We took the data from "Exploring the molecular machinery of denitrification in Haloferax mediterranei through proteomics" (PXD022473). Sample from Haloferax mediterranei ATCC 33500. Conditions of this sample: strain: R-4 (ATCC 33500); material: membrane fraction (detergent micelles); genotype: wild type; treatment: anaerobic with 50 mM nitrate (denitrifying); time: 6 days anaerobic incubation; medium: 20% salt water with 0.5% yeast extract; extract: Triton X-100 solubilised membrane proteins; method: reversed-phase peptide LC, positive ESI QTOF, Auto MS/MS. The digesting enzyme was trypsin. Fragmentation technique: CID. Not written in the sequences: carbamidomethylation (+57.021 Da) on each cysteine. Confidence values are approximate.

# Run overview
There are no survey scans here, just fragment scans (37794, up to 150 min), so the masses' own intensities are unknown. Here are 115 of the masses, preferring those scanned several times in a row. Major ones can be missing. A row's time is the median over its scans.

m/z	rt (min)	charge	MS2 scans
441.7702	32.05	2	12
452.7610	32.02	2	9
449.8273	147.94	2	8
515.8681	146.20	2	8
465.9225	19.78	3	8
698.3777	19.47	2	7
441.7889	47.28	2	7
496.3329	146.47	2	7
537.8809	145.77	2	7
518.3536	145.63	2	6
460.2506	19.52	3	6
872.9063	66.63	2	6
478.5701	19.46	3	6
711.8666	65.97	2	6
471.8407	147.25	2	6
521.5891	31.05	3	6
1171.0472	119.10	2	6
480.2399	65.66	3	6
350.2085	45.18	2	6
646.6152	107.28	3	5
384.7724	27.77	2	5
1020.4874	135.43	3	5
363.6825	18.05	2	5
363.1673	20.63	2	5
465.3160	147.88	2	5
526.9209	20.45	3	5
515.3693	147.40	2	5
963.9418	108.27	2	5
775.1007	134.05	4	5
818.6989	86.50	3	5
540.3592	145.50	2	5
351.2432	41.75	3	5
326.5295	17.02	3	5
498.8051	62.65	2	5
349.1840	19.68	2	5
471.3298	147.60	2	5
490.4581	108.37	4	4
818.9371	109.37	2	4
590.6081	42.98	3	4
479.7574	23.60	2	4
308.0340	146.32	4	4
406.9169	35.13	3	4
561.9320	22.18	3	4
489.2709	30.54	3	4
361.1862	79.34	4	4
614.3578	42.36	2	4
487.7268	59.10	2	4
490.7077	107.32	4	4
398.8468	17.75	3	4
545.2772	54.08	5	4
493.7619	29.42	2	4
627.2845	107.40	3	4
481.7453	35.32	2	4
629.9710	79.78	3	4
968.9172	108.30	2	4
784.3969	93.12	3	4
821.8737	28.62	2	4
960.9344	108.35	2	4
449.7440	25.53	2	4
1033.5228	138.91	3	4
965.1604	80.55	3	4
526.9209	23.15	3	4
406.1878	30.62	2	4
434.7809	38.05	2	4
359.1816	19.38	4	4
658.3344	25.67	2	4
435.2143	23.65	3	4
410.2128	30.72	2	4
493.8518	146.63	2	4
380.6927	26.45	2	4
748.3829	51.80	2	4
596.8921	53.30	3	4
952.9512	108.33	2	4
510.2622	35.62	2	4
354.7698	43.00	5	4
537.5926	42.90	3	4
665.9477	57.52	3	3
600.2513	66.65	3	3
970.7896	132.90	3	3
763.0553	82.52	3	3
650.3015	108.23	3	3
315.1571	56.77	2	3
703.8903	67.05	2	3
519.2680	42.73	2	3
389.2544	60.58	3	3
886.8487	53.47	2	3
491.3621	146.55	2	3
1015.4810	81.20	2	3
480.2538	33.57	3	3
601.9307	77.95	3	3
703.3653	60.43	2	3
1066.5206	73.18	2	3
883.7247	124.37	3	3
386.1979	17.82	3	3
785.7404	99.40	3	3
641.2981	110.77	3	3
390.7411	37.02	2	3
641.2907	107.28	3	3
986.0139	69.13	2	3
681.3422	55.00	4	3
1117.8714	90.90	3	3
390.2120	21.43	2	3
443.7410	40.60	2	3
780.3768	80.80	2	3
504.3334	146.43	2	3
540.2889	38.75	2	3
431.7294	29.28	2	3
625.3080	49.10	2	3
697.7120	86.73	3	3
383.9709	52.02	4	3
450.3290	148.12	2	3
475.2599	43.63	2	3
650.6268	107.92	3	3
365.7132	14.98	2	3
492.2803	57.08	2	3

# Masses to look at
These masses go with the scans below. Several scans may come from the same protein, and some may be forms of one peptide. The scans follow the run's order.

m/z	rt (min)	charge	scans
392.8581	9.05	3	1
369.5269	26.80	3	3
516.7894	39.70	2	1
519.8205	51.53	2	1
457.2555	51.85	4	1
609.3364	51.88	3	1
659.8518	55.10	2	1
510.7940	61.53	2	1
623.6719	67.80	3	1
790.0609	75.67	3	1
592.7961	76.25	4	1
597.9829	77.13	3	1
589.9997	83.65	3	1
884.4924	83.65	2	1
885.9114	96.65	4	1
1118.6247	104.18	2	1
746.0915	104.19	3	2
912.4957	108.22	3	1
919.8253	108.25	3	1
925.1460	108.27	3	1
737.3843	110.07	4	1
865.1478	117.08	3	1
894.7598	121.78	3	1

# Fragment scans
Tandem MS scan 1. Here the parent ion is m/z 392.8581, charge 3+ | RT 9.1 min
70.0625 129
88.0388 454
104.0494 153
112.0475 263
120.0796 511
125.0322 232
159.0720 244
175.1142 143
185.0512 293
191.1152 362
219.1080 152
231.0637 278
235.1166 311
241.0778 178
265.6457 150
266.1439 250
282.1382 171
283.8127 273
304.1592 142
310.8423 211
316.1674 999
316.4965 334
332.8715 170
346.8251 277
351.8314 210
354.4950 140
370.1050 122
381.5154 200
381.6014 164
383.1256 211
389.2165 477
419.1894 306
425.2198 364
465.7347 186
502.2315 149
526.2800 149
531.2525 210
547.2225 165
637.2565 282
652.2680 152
Peaks accounted for: 389.2165 y3, 526.2800 y4, 425.2198 y7(2+), 316.1674 y8(3+), 531.2525 y9(2+), 231.0637 b2, 88.0388 a1, 70.0625 immonium P
What it could be: {"DDPHVSHVDR": "90%"}

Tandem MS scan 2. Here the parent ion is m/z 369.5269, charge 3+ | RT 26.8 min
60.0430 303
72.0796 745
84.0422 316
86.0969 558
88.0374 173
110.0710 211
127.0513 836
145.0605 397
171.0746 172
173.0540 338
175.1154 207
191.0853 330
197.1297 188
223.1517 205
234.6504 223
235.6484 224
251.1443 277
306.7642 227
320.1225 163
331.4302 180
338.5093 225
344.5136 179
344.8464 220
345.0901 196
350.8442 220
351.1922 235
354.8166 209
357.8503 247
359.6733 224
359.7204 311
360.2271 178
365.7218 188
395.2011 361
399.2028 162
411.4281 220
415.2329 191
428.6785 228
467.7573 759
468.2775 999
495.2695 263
Peaks accounted for: 234.6504 y4(2+), 359.7204 y6(2+), 467.7573 y8(2+), 173.0540 b2, 415.2329 y7-18(2+), 145.0605 a2, 72.0796 immonium V, 86.0969 immonium L/I, 110.0710 immonium H
What it could be: {"GDSELHPPVR": "85%"}

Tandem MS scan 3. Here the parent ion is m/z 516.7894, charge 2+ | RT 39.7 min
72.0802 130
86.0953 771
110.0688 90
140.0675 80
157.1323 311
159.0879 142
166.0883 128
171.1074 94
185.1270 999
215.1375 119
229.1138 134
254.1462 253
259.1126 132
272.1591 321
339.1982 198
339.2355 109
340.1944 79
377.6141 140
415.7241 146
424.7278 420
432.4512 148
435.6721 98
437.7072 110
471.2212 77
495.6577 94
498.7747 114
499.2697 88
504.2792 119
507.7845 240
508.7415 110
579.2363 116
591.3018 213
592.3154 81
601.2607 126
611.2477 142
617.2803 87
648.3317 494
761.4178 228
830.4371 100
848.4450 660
Peaks accounted for: 504.2792 y4, 591.3018 y5, 648.3317 y6, 761.4178 y7, 848.4450 y8, 424.7278 y8(2+), 185.1270 b2, 272.1591 b3, 830.4371 y8-18, 415.7241 y8-18(2+), 254.1462 b3-18, 157.1323 a2, 507.7845 precursor-18(2+), 72.0802 immonium V, 86.0953 immonium L/I
What it could be: {"LASLGSVTER": "99%"}

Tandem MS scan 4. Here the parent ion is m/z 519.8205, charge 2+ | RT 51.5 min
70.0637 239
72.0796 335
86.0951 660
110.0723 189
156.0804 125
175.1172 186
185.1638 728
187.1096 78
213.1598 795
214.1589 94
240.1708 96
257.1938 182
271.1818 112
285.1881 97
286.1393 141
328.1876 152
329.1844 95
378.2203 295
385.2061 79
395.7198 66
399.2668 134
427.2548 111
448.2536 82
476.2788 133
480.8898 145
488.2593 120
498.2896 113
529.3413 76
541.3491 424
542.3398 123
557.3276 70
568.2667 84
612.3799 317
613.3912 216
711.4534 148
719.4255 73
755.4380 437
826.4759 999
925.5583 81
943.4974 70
Peaks accounted for: 175.1172 y1, 541.3491 y5, 271.1818 y5(2+), 612.3799 y6, 711.4534 y7, 826.4759 y8, 925.5583 y9, 213.1598 b2, 328.1876 b3, 427.2548 b4, 498.2896 b5, 185.1638 a2, 286.1393 int(DVA), 385.2061 int(VDVA), 70.0637 immonium P, 72.0796 immonium V, 86.0951 immonium L/I
What it could be: {"IVDVAPVAVR": "99%"}

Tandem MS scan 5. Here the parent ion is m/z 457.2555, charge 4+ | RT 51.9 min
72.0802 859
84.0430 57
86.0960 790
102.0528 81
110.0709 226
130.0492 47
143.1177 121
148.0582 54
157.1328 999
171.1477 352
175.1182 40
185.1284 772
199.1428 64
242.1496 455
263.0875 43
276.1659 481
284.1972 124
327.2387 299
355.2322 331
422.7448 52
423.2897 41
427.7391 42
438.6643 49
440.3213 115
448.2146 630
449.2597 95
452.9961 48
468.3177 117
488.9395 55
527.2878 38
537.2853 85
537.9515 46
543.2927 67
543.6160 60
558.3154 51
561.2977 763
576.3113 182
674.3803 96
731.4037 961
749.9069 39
Peaks accounted for: 148.0582 y1, 263.0875 y2, 749.9069 y13(2+), 543.2927 y14(3+), 576.3113 y15(3+), 199.1428 b2, 558.3154 b10(2+), 130.0492 y1-18, 171.1477 a2, 452.9961 precursor-17(4+), 72.0802 immonium V, 84.0430 immonium E-18, 86.0960 immonium L/I, 110.0709 immonium H
What it could be: {"VVENAHRPVLVVHIDE": "90%"}

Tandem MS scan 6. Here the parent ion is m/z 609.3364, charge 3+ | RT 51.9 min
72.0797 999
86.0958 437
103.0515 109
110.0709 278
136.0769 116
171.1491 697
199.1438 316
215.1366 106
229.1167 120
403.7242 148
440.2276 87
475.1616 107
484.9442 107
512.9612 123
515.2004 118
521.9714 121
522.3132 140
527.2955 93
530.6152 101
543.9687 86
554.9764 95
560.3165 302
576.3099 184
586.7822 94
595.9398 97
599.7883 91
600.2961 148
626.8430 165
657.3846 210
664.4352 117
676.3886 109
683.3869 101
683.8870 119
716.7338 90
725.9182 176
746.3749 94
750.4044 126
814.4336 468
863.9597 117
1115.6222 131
Peaks accounted for: 814.4336 y14(2+), 863.9597 y15(2+), 576.3099 y15(3+), 199.1438 b2, 403.7242 b7(2+), 1115.6222 b10, 657.3846 b12(2+), 725.9182 b13(2+), 683.8870 y12-18(2+), 171.1491 a2, 229.1167 int(VE), 72.0797 immonium V, 86.0958 immonium L/I, 110.0709 immonium H
What it could be: {"VVENAHRPVLVVHIDE": "90%"}

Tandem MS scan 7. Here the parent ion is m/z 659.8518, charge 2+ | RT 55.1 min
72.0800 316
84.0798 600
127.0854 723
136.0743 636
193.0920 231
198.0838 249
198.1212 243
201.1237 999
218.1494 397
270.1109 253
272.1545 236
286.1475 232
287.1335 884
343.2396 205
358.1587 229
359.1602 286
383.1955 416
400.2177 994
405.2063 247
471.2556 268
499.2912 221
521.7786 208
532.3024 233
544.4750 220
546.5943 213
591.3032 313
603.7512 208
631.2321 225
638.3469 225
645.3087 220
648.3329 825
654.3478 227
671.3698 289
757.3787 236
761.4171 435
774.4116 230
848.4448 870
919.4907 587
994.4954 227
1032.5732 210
Against scan 3, this peptide measures about 286.12 Da heavier. Shared peaks include that scan's y5, y6, y7 and y8. Shifted by that mass: scan 3's b2 to 471.2556 (b4 here).
Peaks accounted for: 405.2063 y3, 591.3032 y5, 648.3329 y6, 761.4171 y7, 848.4448 y8, 919.4907 y9, 1032.5732 y10, 287.1335 b2, 400.2177 b3, 471.2556 b4, 671.3698 b6, 286.1475 y2-18, 270.1109 b2-17, 383.1955 b3-17, 654.3478 b6-17, 201.1237 int(SL), 72.0800 immonium V
What it could be: {"DK[+43.0058]LASLGSVTER": "75%", "[+43.0058]-DKLASLGSVTER": "15%"}

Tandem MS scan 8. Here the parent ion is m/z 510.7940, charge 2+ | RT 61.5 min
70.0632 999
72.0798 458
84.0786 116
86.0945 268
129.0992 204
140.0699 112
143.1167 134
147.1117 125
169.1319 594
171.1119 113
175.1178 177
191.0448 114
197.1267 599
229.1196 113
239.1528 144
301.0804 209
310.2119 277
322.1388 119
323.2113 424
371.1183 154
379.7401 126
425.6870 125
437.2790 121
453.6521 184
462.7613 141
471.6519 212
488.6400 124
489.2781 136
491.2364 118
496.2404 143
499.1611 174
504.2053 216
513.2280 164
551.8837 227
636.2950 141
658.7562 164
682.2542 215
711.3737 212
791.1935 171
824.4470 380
Peaks accounted for: 513.2280 y4, 711.3737 y6, 824.4470 y7, 197.1267 b2, 310.2119 b3, 323.2113 b6(2+), 169.1319 a2, 229.1196 int(ID), 70.0632 immonium P, 72.0798 immonium V, 86.0945 immonium L/I
What it could be: {"PVLVVHIDE": "90%"}

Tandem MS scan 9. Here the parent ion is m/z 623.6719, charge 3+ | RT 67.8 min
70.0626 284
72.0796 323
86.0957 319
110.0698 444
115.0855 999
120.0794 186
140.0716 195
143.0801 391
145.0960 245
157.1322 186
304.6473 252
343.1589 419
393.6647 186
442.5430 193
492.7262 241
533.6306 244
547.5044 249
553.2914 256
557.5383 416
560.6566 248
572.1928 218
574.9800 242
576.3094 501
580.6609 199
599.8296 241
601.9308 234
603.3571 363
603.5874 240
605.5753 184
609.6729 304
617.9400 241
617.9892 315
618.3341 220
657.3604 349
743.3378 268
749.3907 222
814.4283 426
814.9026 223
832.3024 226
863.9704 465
Peaks accounted for: nothing assigned
What it could be: no peptide assigned

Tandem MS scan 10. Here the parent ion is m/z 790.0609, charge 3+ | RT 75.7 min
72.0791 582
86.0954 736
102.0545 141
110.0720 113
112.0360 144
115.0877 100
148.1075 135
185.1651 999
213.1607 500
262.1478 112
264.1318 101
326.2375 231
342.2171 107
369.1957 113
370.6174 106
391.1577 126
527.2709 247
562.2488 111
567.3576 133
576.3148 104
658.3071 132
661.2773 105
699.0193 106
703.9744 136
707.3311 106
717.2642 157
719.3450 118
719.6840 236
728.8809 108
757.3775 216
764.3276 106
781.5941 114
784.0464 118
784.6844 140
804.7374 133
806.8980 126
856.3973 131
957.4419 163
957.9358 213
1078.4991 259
Peaks accounted for: 369.1957 y3, 527.2709 y5, 658.3071 y6, 757.3775 y7, 957.4419 y17(2+), 1078.4991 y19(2+), 213.1607 b2, 326.2375 b3, 707.3311 b12(2+), 185.1651 a2, 784.0464 precursor-18(3+), 72.0791 immonium V, 86.0954 immonium L/I, 102.0545 immonium E, 110.0720 immonium H, 957.9358 y17(2+) M+1
What it could be: {"VILEYADEHDIDVVVMGTHGR": "90%"}

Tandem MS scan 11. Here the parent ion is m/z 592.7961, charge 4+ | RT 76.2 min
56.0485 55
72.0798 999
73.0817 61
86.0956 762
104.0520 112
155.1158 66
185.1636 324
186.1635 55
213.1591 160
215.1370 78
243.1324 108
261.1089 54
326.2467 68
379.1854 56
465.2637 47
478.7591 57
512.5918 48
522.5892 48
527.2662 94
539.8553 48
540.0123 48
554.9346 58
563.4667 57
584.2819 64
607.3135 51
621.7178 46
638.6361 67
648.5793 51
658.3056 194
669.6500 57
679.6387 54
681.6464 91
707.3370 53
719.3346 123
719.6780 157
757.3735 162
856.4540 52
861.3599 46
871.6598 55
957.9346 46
Same neutral mass as scan 10, at another charge. Shared peaks include scan 10's b2, b3, b12(2+), y5, y6 and y7.
Peaks accounted for: 527.2662 y5, 658.3056 y6, 757.3735 y7, 379.1854 y7(2+), 856.4540 y8, 584.2819 y16(3+), 638.6361 y17(3+), 681.6464 y18(3+), 719.3346 y19(3+), 213.1591 b2, 326.2467 b3, 707.3370 b12(2+), 185.1636 a2, 215.1370 int(LE-28), 243.1324 int(LE), 72.0798 immonium V, 86.0956 immonium L/I, 104.0520 immonium M, 73.0817 immonium V M+1
What it could be: {"VILEYADEHDIDVVVMGTHGR": "90%"}

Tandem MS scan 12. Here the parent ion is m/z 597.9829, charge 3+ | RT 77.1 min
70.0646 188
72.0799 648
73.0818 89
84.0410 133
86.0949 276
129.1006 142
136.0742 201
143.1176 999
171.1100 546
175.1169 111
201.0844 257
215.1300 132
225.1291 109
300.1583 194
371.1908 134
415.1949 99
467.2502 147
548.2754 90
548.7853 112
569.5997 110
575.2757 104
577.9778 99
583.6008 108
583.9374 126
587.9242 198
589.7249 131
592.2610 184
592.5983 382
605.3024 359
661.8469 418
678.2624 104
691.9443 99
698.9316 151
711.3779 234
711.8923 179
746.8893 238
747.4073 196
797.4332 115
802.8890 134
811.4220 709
Peaks accounted for: 175.1169 y1, 548.2754 y8(2+), 605.3024 y9(2+), 661.8469 y10(2+), 711.3779 y11(2+), 746.8893 y12(2+), 811.4220 y13(2+), 171.1100 b2, 300.1583 b3, 371.1908 b4, 143.1176 a2, 201.0844 int(EA), 70.0646 immonium P, 72.0799 immonium V, 86.0949 immonium L/I, 136.0742 immonium Y, 73.0818 immonium V M+1
What it could be: {"AVEAVLNYPLEDFRR": "99%"}

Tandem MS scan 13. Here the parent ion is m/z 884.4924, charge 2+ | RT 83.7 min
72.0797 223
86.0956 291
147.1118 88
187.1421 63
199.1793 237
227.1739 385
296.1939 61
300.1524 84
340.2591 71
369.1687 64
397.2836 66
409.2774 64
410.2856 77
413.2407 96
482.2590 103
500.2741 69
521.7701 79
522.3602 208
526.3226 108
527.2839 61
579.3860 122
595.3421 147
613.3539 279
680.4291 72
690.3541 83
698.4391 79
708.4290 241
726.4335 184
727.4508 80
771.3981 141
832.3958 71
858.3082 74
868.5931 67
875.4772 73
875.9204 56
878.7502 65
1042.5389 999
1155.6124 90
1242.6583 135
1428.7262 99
Peaks accounted for: 147.1118 y1, 832.3958 y7, 1042.5389 y9, 521.7701 y9(2+), 1155.6124 y10, 1242.6583 y11, 1428.7262 y13, 771.3981 y14(2+), 227.1739 b2, 340.2591 b3, 397.2836 b4, 526.3226 b5, 613.3539 b6, 726.4335 b7, 595.3421 b6-18, 708.4290 b7-18, 199.1793 a2, 698.4391 a7, 875.4772 precursor-18(2+), 300.1524 int(IGE), 413.2407 int(LIGE), 86.0956 immonium L/I
What it could be: {"LLIGESIPLDEEQALK": "99%"}

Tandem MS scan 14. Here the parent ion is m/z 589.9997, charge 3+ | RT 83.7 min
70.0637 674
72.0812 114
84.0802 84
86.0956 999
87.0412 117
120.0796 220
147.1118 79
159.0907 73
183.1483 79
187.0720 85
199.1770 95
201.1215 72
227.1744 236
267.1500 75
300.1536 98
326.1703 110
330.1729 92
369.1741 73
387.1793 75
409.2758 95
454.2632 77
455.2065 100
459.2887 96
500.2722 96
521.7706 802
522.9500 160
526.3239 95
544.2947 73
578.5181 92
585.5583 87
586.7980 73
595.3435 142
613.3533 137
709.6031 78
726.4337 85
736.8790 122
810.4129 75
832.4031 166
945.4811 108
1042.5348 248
Same neutral mass as scan 13, at another charge and at about the same time. Shared peaks include scan 13's b2, b5, b6, b7, y1, y7, y9 and y9(2+).
Peaks accounted for: 147.1118 y1, 459.2887 y4, 832.4031 y7, 945.4811 y8, 1042.5348 y9, 521.7706 y9(2+), 227.1744 b2, 526.3239 b5, 613.3533 b6, 726.4337 b7, 595.3435 b6-18, 199.1770 a2, 187.0720 int(GE), 201.1215 int(SI), 300.1536 int(IGE), 326.1703 int(PLD), 70.0637 immonium P, 84.0802 immonium K-17, 86.0956 immonium L/I
What it could be: {"LLIGESIPLDEEQALK": "99%"}

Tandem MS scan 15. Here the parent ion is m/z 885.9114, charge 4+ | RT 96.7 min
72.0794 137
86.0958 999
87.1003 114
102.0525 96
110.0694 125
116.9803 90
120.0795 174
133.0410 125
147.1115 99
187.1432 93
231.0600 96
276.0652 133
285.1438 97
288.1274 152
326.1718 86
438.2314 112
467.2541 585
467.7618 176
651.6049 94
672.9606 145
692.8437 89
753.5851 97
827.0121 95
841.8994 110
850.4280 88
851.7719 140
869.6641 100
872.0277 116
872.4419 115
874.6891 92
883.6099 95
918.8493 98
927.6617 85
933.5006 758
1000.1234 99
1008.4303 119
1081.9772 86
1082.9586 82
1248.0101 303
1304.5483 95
Peaks accounted for: 147.1115 y1, 438.2314 y3, 933.5006 y8, 467.2541 y8(2+), 1008.4303 b18(2+), 1081.9772 b19(2+), 1248.0101 b22(2+), 1304.5483 b23(2+), 276.0652 int(CD), 326.1718 int(PEV), 72.0794 immonium V, 86.0958 immonium L/I, 110.0694 immonium H, 120.0795 immonium F, 133.0410 immonium C(cam), 87.1003 immonium L/I M+1
What it could be: {"IAADHLVEEFDMTHYGDAFCDGIPEVAVYQK": "60%"}

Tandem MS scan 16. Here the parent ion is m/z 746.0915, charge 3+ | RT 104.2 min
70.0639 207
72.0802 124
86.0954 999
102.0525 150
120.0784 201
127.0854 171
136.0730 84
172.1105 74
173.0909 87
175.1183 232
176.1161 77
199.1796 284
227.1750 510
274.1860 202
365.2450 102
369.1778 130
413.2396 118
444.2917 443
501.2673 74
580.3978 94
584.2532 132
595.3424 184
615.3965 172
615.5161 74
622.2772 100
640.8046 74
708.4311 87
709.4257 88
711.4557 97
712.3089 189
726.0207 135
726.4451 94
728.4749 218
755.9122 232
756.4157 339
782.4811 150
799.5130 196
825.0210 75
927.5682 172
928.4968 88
Peaks accounted for: 175.1183 y1, 274.1860 y2, 444.2917 y4, 615.3965 y5, 728.4749 y6, 799.5130 y7, 927.5682 y8, 755.9122 y13(2+), 227.1750 b2, 711.4557 y6-17, 782.4811 y7-17, 595.3424 b6-18, 708.4311 b7-18, 199.1796 a2, 413.2396 int(LIGE), 584.2532 int(PLDEE), 712.3089 int(PLDEEQ), 70.0639 immonium P, 72.0802 immonium V, 86.0954 immonium L/I, 756.4157 y13(2+) M+1
What it could be: {"LLIGESIPLDEEQALK[+43.0058]GIVR": "40%"}

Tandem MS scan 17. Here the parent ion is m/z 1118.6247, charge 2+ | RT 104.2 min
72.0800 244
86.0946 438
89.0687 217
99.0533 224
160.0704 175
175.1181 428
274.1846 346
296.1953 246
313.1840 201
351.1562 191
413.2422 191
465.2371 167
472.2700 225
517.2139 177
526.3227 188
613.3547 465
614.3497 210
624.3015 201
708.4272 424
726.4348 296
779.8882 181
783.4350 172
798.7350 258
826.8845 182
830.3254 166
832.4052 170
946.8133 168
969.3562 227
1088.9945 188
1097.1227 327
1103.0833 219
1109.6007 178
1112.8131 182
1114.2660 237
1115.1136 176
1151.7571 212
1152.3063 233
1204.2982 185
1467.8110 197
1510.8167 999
Peaks accounted for: 175.1181 y1, 274.1846 y2, 1510.8167 y13, 526.3227 b5, 613.3547 b6, 726.4348 b7, 708.4272 b7-18, 313.1840 int(QAL), 72.0800 immonium V, 86.0946 immonium L/I
What it could be: {"LLIGESIPLDEEQALK[+43.0058]GIVR": "30%"}

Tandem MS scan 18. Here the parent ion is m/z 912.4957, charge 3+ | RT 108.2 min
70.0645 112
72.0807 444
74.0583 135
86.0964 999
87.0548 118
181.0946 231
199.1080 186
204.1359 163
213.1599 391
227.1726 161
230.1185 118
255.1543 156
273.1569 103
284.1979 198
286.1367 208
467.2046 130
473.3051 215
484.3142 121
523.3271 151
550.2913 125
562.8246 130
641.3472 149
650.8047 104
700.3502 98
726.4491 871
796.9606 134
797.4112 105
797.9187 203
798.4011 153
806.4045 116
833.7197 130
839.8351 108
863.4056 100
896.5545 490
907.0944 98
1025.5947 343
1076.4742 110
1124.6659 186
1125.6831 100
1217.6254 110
Peaks accounted for: 204.1359 y2, 473.3051 y5, 726.4491 y8, 896.5545 y10, 1025.5947 y11, 1124.6659 y12, 213.1599 b2, 284.1979 b3, 641.3472 b6, 1217.6254 y24-18(2+), 199.1080 int(PT), 286.1367 int(SPT), 70.0645 immonium P, 72.0807 immonium V, 86.0964 immonium L/I
What it could be: {"VLADELTDQLDSPTLVEGLPGVGLVGK": "90%"}

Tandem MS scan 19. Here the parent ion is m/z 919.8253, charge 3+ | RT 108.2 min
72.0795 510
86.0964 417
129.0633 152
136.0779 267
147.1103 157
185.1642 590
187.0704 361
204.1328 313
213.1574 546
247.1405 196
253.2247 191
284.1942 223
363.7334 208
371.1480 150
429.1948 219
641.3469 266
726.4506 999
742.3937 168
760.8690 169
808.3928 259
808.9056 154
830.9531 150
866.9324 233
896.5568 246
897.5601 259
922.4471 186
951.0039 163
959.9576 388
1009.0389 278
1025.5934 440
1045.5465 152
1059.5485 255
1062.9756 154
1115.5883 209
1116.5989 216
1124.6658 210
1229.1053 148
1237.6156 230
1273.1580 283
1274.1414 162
Peaks accounted for: 147.1103 y1, 204.1328 y2, 726.4506 y8, 363.7334 y8(2+), 896.5568 y10, 1025.5934 y11, 1124.6658 y12, 951.0039 y19(2+), 1115.5883 y22(2+), 1237.6156 y24(2+), 1273.1580 y25(2+), 213.1574 b2, 284.1942 b3, 641.3469 b6, 742.3937 b7, 1229.1053 y24-17(2+), 185.1642 a2, 187.0704 int(AD), 429.1948 int(LADE), 72.0795 immonium V, 86.0964 immonium L/I, 897.5601 y10 M+1
What it could be: {"VLADELTDQLDSPTLVEGLPGVGLVGK and a sodium ion in place of a proton (+21.982 Da), position not fixed by the fragments": "40%"}

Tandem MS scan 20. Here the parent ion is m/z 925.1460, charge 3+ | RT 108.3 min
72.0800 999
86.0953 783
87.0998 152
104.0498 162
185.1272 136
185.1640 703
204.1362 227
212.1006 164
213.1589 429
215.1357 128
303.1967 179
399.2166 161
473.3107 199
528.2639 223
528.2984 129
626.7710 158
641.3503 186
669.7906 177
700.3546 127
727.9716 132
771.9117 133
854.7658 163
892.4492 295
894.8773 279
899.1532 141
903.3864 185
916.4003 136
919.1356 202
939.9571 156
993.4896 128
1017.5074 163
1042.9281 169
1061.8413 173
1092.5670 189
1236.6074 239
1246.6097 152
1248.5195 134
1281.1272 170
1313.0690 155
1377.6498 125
Peaks accounted for: 204.1362 y2, 303.1967 y3, 473.3107 y5, 1281.1272 y25(2+), 213.1589 b2, 399.2166 b4, 528.2639 b5, 641.3503 b6, 1236.6074 y24-18(2+), 185.1640 a2, 919.1356 precursor-18(3+), 185.1272 int(LA), 72.0800 immonium V, 86.0953 immonium L/I, 87.0998 immonium L/I M+1
What it could be: {"VLADELTDQLDSPTLVEGLPGVGLVGK and a calcium ion in place of two protons (+37.947 Da), position not fixed by the fragments": "40%"}

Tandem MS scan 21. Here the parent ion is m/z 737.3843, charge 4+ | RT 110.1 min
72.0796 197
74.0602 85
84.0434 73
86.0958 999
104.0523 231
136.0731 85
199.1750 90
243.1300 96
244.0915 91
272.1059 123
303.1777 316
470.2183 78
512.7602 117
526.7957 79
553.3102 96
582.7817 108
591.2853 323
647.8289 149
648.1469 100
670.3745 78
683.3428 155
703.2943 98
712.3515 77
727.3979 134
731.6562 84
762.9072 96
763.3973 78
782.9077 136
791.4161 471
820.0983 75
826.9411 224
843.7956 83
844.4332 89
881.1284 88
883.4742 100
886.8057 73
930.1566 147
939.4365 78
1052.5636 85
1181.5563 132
Peaks accounted for: 303.1777 y2, 526.7957 y9(2+), 670.3745 y12(2+), 727.3979 y13(2+), 762.9072 y14(2+), 791.4161 y15(2+), 826.9411 y16(2+), 883.4742 y17(2+), 820.0983 y23(3+), 843.7956 y24(3+), 930.1566 y26(3+), 939.4365 b9, 470.2183 b9(2+), 1181.5563 b11, 591.2853 b11(2+), 647.8289 b12(2+), 683.3428 b13(2+), 782.9077 y15-17(2+), 272.1059 b3-18, 582.7817 b11-17(2+), 244.0915 int(DQ), 72.0796 immonium V, 74.0602 immonium T, 84.0434 immonium E-18, 86.0958 immonium L/I, 104.0523 immonium M
What it could be: {"GTMQAIEHALELAGANSTVHVLSVVDQR": "90%"}

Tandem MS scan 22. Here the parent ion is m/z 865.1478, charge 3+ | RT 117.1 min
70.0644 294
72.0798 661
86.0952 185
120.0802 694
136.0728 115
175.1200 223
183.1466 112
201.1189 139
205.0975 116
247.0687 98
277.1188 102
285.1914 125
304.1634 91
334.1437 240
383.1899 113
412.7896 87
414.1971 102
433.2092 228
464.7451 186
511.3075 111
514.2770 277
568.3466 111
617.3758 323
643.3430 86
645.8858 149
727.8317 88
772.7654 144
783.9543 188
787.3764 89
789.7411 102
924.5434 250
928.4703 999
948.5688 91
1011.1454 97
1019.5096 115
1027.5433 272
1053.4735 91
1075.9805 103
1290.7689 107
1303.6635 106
Peaks accounted for: nothing assigned
What it could be: none found

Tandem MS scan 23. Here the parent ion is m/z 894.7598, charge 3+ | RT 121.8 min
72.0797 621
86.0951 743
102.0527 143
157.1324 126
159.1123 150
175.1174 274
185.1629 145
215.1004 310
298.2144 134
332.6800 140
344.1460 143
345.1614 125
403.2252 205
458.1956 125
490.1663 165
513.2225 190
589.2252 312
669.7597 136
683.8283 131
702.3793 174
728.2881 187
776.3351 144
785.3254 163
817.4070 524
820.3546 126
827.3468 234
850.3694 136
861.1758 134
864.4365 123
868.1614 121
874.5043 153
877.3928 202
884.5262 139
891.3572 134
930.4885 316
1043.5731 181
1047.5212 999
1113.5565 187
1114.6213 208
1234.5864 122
Peaks accounted for: nothing assigned
What it could be: not identified

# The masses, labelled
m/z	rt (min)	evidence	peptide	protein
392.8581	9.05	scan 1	DDPHVSHVDR	cat
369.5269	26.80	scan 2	GDSELHPPVR	3-isopropylmalate dehydratase (I3R548)
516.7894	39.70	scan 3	LASLGSVTER	usp26
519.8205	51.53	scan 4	IVDVAPVAVR	Uncharacterized protein (I3RA43)
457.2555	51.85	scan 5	VVENAHRPVLVVHIDE	usp26
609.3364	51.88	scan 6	VVENAHRPVLVVHIDE	usp26
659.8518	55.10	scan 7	DK[+43.0058]LASLGSVTER (site uncertain)	usp26
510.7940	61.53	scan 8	PVLVVHIDE	usp26
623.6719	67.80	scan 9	unlabelled	-
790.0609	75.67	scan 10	VILEYADEHDIDVVVMGTHGR	usp26
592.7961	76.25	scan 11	VILEYADEHDIDVVVMGTHGR	usp26
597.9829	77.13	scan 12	AVEAVLNYPLEDFRR	Uncharacterized protein (I3RA43)
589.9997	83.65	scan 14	LLIGESIPLDEEQALK	cat
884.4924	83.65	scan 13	LLIGESIPLDEEQALK	cat
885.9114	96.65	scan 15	IAADHLVEEFDMTHYGDAFCDGIPEVAVYQK (uncertain)	3-isopropylmalate dehydratase (I3R548), if the peptide is right
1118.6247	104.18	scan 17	LLIGESIPLDEEQALK[+43.0058]GIVR (only a guess)	cat, if the peptide is right
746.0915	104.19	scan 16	LLIGESIPLDEEQALK[+43.0058]GIVR (only a guess)	cat, if the peptide is right
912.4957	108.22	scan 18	VLADELTDQLDSPTLVEGLPGVGLVGK	3-isopropylmalate dehydratase (I3R548)
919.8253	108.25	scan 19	VLADELTDQLDSPTLVEGLPGVGLVGK and a sodium ion in place of a proton (+21.982 Da), position not fixed by the fragments (only a guess)	3-isopropylmalate dehydratase (I3R548), if the peptide is right
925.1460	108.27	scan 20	VLADELTDQLDSPTLVEGLPGVGLVGK plus a calcium ion in place of two protons (+37.947 Da), site not determined (only a guess)	3-isopropylmalate dehydratase (I3R548), if the peptide is right
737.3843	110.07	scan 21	GTMQAIEHALELAGANSTVHVLSVVDQR	usp26
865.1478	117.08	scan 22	unlabelled	-
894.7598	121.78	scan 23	unlabelled	-

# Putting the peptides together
- Scans 1, 13 and 14: 2 peptides of Cation efflux protein (cat, I3R180). These scans cover residues 230-245 and 250-259 of its 314 residues. Scans 16 and 17 may belong here too.
- Scans 2 and 18: 2 peptides of 3-isopropylmalate dehydratase (HFX_1652, I3R548). These scans cover residues 6-32 and 64-73 of its 248 residues. Scans 15, 19 and 20 may belong here too.
- Scans 3, 5, 6, 7, 8, 10, 11 and 21: 6 peptides of Universal stress protein (usp26, I3R3K0). These scans cover residues 14-41, 91-111 and 115-142 of its 142 residues.
- Scans 4 and 12: 2 peptides of Uncharacterized protein (HFX_5272, I3RA43). These scans cover residues 91-105 and 145-154 of its 242 residues.